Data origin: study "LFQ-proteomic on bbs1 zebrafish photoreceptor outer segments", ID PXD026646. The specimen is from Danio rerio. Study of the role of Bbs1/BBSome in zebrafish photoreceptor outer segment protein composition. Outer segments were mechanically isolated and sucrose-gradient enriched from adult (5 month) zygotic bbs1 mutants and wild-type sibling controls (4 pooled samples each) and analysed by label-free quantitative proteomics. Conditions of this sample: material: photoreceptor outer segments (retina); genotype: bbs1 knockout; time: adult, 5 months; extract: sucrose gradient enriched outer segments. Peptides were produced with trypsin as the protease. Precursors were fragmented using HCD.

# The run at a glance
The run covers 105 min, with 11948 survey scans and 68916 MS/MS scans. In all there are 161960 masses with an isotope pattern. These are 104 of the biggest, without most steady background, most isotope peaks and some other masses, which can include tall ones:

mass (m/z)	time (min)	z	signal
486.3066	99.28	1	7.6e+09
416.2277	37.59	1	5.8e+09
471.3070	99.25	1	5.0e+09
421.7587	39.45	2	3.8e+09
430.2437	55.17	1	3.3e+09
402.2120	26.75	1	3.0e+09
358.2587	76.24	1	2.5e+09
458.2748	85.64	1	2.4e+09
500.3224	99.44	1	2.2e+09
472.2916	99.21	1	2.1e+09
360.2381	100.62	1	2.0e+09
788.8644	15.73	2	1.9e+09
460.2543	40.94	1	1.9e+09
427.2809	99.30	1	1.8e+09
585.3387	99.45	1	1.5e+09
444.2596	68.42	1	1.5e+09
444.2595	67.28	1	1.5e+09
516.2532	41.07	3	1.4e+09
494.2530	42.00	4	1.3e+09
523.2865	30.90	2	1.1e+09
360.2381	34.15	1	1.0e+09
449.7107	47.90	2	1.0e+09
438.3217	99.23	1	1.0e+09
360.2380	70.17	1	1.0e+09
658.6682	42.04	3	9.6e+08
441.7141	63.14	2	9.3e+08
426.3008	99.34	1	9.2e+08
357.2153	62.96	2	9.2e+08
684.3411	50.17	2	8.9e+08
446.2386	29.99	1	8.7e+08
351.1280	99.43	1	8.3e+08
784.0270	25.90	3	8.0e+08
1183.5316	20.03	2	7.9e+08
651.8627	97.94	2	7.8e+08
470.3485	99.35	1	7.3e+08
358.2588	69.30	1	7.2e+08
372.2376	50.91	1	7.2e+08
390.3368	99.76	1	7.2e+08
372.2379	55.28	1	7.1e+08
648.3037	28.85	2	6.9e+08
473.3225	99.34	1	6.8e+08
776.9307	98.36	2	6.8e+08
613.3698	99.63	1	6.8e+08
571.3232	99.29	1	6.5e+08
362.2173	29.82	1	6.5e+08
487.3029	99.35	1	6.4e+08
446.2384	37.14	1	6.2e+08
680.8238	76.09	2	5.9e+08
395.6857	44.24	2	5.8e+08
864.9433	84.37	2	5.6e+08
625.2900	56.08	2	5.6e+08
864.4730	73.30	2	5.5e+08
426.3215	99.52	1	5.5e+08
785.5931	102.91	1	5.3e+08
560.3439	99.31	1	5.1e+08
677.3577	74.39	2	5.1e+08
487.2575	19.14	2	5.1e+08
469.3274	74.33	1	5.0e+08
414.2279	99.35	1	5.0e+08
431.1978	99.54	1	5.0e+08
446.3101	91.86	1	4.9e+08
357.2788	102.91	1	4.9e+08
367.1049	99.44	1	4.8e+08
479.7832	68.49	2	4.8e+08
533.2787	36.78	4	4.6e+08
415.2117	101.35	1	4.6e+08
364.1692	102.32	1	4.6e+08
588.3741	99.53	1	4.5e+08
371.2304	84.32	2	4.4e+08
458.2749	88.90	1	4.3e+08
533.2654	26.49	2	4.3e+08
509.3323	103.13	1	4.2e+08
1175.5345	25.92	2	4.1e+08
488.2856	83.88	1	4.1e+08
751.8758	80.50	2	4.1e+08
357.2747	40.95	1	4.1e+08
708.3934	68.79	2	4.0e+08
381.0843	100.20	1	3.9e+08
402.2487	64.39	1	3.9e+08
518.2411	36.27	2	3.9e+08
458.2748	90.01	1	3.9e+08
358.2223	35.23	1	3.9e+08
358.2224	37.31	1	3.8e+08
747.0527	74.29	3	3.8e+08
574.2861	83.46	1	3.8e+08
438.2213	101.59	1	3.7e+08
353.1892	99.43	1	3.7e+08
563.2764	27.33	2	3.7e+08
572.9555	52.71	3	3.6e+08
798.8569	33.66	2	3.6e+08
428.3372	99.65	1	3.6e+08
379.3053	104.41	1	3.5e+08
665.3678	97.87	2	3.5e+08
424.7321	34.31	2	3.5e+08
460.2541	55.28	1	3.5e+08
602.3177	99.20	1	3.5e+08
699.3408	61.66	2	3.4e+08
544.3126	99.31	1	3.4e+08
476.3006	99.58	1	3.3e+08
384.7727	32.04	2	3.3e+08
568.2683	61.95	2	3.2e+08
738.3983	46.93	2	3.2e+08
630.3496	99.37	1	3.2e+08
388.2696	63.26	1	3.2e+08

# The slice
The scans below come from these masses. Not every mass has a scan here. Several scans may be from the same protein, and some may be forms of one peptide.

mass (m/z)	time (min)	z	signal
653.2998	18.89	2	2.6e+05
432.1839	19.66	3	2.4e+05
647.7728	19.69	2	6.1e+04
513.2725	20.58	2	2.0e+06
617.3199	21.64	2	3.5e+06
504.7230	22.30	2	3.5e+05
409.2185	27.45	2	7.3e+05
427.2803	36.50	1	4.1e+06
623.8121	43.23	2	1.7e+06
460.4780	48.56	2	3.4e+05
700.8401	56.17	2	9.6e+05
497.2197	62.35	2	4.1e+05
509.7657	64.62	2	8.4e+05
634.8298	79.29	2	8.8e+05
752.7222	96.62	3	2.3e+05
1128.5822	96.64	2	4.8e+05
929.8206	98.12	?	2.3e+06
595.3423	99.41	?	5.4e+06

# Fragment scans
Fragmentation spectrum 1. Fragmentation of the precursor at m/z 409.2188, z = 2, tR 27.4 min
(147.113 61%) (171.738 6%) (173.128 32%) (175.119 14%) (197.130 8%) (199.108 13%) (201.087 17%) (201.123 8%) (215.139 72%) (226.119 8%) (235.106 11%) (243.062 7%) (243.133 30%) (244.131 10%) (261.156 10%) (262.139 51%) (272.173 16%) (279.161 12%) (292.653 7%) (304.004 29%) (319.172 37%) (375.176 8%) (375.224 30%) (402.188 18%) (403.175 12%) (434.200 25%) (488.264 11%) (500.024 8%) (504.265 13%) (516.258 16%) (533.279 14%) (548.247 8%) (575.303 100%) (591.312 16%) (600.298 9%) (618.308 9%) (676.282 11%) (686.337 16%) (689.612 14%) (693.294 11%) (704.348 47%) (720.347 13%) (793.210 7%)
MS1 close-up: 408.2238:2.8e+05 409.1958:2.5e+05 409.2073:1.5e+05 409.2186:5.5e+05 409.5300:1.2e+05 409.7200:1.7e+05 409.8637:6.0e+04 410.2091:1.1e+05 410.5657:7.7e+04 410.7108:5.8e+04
Peak labels:
y1: 147.11
internal-EA: 201.09
a2: 215.14
b2: 243.13
y2-18: 244.13
y2: 262.14
y3: 375.22
y4: 504.27
y5: 575.30
y6-18: 686.34
y6: 704.35
Candidates:
1) LEAELDK (confidence 99%)
Source protein: AFG3-like AAA ATPase 2 (afg3l2, A9JRG9)

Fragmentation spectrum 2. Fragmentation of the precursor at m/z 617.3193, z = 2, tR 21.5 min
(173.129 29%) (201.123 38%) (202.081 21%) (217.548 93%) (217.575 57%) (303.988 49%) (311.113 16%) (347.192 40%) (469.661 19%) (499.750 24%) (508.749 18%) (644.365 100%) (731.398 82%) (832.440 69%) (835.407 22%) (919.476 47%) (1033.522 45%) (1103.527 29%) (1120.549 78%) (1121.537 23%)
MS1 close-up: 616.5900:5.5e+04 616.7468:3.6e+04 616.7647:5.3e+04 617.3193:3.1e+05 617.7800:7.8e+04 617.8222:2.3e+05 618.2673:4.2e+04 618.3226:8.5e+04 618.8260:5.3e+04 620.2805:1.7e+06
Peak labels: none
Candidates: unassigned

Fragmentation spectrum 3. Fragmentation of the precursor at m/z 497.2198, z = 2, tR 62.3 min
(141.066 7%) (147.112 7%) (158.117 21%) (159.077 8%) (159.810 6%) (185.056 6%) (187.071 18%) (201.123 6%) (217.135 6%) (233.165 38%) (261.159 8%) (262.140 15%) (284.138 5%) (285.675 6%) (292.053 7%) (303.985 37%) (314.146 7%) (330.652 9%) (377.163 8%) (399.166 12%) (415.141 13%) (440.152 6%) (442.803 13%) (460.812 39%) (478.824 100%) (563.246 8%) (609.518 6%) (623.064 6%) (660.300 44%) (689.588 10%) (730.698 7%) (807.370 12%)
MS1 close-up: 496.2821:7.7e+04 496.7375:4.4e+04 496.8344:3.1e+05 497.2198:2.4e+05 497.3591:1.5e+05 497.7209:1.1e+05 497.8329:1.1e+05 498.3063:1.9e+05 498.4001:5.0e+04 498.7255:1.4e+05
Peak labels:
y1: 147.11
a2: 159.08
b2: 187.07
y2: 262.14
y5^2: 330.65
y3: 377.16
internal-PWD: 399.17
y4: 563.25
y5: 660.30
y6: 807.37
Candidates:
1) GEFPWDDK (confidence 99%)
Source protein: AFG3-like AAA ATPase 2 (afg3l2, A9JRG9)

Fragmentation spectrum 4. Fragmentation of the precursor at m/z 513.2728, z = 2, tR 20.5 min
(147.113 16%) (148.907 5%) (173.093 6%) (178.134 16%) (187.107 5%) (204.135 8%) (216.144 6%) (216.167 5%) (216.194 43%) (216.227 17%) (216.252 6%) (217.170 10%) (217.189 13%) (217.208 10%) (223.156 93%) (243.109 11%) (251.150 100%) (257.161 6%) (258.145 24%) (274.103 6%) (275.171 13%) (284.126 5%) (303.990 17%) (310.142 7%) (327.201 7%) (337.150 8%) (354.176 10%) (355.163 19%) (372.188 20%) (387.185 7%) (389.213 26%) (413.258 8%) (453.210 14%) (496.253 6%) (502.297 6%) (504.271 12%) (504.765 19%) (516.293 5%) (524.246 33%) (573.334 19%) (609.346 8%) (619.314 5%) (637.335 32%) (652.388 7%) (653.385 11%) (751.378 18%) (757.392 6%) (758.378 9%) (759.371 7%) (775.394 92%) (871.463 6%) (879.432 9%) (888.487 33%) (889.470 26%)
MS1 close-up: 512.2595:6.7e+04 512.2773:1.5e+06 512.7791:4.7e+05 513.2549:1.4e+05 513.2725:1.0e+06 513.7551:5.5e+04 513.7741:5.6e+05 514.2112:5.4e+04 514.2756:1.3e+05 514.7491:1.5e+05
Peak labels:
y1: 147.11
a2: 223.16
internal-NQ: 243.11
b2: 251.15
y2-18: 257.16
y2-17: 258.15
internal-SDA: 274.10
y2: 275.17
y3-17: 372.19
internal-LSDA: 387.19
y3: 389.21
b4: 453.21
a5: 496.25
y4: 502.30
precursor-18^2: 504.27
precursor-17^2: 504.77
b5: 524.25
y5: 573.33
b6-18: 619.31
b6: 637.34
b7: 751.38
y7-18: 757.39
y7: 775.39
y8-17: 871.46
b8: 879.43
y8: 888.49
Candidates:
1) HLSDAINQK (confidence 99%)
Source protein: AFG3-like AAA ATPase 2 (afg3l2, A9JRG9)

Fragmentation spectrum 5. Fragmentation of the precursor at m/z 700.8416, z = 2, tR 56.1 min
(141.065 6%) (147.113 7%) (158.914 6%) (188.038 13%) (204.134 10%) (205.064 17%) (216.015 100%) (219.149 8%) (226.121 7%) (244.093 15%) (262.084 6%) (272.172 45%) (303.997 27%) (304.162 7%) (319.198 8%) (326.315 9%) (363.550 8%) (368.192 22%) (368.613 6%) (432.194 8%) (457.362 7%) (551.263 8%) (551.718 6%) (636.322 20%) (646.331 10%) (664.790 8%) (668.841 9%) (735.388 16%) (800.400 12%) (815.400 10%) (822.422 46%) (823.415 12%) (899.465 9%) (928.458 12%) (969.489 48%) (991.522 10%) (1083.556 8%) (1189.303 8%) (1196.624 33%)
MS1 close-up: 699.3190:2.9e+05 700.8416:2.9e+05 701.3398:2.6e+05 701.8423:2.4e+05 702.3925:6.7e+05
Peak labels:
b2-64: 141.07
y1: 147.11
b2: 205.06
b3: 262.08
y3: 319.20
y7^2: 368.19
b5: 432.19
y6: 636.32
precursor-64^2: 668.84
y7: 735.39
y8: 822.42
y9: 969.49
y12: 1196.62
Candidates:
1) GM(+15.99)GGLFSVSETTAK (confidence 99%)
Source protein: AFG3-like AAA ATPase 2 (afg3l2, A9JRG9)

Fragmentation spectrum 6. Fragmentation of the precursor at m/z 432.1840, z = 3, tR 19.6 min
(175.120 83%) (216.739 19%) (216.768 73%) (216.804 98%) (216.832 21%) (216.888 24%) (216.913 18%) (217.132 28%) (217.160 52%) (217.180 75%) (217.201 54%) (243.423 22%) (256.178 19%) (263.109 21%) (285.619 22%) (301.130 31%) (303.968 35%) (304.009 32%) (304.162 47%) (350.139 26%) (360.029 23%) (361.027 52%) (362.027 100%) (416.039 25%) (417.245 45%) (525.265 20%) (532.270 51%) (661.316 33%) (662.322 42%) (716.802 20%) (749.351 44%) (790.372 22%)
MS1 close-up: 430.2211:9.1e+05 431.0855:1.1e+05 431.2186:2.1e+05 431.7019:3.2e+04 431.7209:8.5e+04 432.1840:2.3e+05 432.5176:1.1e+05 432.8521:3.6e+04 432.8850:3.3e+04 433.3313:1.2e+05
Peak labels:
y1: 175.12
b2: 301.13
y2: 304.16
y3: 417.25
y4: 532.27
y5: 661.32
Candidates:
1) YHGEM(+15.99)EDIER (confidence 99%)
Source protein: Solute carrier family 2, facilitated glucose transporter member 11b isoform X1 (slc2a11b, A0A8M2BCB4)

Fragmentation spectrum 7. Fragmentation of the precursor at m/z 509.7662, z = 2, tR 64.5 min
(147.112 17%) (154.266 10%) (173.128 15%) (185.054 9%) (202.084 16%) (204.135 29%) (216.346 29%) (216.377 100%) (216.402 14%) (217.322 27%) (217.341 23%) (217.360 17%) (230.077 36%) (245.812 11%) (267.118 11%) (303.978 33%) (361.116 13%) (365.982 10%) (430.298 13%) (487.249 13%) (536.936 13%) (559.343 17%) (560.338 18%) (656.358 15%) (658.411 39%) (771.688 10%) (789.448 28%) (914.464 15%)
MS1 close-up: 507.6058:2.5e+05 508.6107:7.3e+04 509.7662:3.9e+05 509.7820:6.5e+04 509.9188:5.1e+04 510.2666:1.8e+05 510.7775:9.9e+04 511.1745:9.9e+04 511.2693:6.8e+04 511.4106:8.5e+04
Peak labels:
y1: 147.11
a2: 202.08
y2: 204.14
b2: 230.08
b3: 361.12
y4: 430.30
y5: 559.34
y6: 658.41
y7: 789.45
Candidates:
1) NDMVELLGK (confidence 99%)
Source protein: AFG3-like AAA ATPase 2 (afg3l2, A9JRG9)

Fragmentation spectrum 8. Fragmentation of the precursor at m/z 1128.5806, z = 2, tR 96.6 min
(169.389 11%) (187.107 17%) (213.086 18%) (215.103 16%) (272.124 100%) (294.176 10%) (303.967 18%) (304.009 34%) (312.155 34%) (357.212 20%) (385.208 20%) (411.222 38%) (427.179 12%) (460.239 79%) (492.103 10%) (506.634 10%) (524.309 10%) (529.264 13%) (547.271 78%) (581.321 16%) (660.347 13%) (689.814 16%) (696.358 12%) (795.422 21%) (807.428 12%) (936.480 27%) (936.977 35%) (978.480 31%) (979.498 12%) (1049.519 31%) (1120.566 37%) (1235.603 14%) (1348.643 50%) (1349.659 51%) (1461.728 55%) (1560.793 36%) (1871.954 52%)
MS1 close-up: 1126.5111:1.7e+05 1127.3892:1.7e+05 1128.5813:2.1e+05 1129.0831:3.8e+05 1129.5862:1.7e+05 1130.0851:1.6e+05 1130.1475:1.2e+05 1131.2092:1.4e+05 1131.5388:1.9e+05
Peak labels:
a2: 187.11
internal-PD: 213.09
b2: 215.10
b3: 272.12
internal-PDV: 312.16
a4: 357.21
b4: 385.21
internal-PDVV: 411.22
y4: 460.24
internal-PDVVI: 524.31
y5-18: 529.26
y5: 547.27
y6: 660.35
b7: 696.36
b8: 795.42
y7: 807.43
y18^2: 936.48
y18^2 13C: 936.98
y9: 978.48
y10: 1049.52
y11: 1120.57
y13: 1348.64
y14: 1461.73
y15: 1560.79
y18: 1871.95
Candidates:
1) DVGLPDVVINNAAGNFISPSEK (confidence 99%)
Source protein: 2,4-dienoyl-CoA reductase [(3E)-enoyl-CoA-producing], mitochondrial (decr1, A0A8M1N0E2)

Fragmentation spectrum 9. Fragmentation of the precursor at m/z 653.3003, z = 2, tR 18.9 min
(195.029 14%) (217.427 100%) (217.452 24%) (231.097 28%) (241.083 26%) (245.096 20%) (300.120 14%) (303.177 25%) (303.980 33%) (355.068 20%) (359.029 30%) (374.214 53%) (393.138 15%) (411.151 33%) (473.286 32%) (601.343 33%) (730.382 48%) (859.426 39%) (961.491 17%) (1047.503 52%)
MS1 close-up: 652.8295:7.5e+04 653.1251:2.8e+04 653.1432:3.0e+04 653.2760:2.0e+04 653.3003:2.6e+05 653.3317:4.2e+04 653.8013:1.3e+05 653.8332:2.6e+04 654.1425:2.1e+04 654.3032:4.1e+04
Peak labels:
a2: 231.10
b2-18: 241.08
y2: 303.18
y3: 374.21
y4: 473.29
y5: 601.34
y6: 730.38
y7: 859.43
y9: 1047.50
Candidates:
1) EESTEEQVARQ (confidence 99%)
Source protein: AFG3-like AAA ATPase 2 (afg3l2, A9JRG9)

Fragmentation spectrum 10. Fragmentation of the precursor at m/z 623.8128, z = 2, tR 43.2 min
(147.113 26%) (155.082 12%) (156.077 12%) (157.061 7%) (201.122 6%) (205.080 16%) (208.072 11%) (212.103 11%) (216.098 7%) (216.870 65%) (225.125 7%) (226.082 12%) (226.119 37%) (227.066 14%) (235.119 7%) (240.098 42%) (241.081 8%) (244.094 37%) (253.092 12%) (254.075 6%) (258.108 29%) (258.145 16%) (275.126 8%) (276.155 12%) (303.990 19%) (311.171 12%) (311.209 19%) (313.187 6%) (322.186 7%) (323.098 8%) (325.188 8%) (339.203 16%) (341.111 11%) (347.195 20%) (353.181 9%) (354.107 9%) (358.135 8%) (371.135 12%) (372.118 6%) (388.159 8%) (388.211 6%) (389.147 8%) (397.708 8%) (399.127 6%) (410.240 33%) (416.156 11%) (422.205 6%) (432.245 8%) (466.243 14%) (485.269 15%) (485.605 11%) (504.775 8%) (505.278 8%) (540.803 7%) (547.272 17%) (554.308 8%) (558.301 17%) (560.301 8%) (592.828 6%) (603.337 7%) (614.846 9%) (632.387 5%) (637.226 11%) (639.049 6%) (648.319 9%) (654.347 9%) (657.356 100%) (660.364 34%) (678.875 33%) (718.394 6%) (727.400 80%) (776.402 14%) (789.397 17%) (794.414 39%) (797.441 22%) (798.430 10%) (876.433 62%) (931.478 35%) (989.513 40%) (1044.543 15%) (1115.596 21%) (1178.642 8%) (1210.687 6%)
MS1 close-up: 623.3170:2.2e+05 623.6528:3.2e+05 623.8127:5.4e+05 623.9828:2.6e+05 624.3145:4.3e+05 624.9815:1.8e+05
Peak labels:
y1: 147.11
b2-18: 240.10
b2-17: 241.08
b2: 258.11
b3-18: 353.18
y4: 432.25
y5: 547.27
y6: 660.36
y7: 789.40
y8: 876.43
y9: 989.51
Candidates:
1) EQISEIDDAVK (confidence 99%)
Source protein: Activated RNA polymerase II transcriptional coactivator p15 (sub1a, Q504B1)

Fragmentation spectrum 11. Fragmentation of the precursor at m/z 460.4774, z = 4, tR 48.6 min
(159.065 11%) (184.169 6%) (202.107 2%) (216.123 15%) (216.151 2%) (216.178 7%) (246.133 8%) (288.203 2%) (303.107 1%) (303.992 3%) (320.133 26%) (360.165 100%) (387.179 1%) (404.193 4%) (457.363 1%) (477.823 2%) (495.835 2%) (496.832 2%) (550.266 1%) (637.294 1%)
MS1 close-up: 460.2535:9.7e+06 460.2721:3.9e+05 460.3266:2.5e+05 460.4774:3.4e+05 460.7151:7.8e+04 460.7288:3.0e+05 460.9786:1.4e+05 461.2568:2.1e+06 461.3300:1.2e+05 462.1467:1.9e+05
Peak labels: none
Candidates: not identified

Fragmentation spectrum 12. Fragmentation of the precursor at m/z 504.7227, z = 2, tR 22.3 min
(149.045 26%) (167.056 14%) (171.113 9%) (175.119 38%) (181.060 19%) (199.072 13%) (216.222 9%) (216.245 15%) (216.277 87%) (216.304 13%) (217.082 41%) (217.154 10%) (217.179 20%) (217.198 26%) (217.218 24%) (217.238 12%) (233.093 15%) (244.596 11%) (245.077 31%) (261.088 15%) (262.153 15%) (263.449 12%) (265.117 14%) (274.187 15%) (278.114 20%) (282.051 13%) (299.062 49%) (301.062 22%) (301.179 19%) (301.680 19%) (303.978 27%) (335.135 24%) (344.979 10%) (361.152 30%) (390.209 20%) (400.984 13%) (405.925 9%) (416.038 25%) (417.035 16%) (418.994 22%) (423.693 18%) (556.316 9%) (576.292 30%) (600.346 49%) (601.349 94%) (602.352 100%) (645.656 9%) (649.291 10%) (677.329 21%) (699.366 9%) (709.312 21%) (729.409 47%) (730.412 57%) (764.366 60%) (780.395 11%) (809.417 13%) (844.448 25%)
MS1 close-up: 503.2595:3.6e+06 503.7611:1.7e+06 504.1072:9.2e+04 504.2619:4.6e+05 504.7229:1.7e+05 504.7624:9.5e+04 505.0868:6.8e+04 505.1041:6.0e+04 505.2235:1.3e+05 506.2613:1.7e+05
Peak labels:
y1: 175.12
a2: 217.08
b2: 245.08
y2: 262.15
y3: 390.21
y4: 576.29
y5: 677.33
y6: 764.37
Candidates:
1) DESTWQSR (confidence 99%)
Source protein: AFG3-like AAA ATPase 2 (afg3l2, A9JRG9)

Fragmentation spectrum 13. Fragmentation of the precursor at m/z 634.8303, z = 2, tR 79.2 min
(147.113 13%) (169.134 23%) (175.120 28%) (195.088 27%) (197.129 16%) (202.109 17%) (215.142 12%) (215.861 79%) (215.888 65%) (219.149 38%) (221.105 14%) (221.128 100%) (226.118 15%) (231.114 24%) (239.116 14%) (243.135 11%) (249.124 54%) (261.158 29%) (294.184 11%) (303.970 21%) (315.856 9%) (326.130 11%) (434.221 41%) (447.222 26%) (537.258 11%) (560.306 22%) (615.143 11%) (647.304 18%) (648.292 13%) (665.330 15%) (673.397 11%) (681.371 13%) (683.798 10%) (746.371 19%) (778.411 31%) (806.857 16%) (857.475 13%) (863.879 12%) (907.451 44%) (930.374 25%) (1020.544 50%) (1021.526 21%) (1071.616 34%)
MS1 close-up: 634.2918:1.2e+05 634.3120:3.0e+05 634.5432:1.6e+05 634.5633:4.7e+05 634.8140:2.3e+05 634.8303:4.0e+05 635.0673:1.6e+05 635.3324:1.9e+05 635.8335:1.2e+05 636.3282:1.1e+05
Peak labels:
y1: 147.11
a2: 221.13
b2-18: 231.11
b2: 249.12
y2: 294.18
y4: 537.26
y5-18: 647.30
y5-17: 648.29
y5: 665.33
y6: 778.41
y7: 907.45
y8: 1020.54
Candidates:
1) TFLEIQNEFK (confidence 99%)
Source protein: Solute carrier family 2, facilitated glucose transporter member 11b isoform X1 (slc2a11b, A0A8M2BCB4)

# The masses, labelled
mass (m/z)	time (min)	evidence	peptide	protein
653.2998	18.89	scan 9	EESTEEQVARQ	afg3l2
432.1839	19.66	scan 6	YHGEM(+15.99)EDIER	slc2a11b
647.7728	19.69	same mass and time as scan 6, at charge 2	YHGEM(+15.99)EDIER	slc2a11b
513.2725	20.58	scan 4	HLSDAINQK	afg3l2
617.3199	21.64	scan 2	not assigned	-
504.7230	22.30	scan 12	DESTWQSR	afg3l2
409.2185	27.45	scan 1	LEAELDK	afg3l2
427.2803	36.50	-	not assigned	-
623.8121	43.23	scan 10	EQISEIDDAVK	sub1a
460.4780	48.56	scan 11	not assigned	-
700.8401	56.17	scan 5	GM(+15.99)GGLFSVSETTAK	afg3l2
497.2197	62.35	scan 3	GEFPWDDK	afg3l2
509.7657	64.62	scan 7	NDMVELLGK	afg3l2
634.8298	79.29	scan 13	TFLEIQNEFK	slc2a11b
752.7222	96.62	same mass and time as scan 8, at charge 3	DVGLPDVVINNAAGNFISPSEK	decr1
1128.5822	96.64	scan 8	DVGLPDVVINNAAGNFISPSEK	decr1
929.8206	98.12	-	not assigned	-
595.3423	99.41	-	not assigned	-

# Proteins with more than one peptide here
- Scans 1, 3, 4, 5, 7, 9 and 12: 7 peptides of AFG3-like AAA ATPase 2 (afg3l2, A9JRG9). These scans cover residues 118-125, 129-136, 279-292, 491-497, 530-538, 734-742 and 783-793 of its 800 residues.
- Scans 6 and 13: 2 peptides of Solute carrier family 2, facilitated glucose transporter member 11b isoform X1 (slc2a11b, A0A8M2BCB4). These scans cover residues 269-278 and 493-502 of its 522 residues.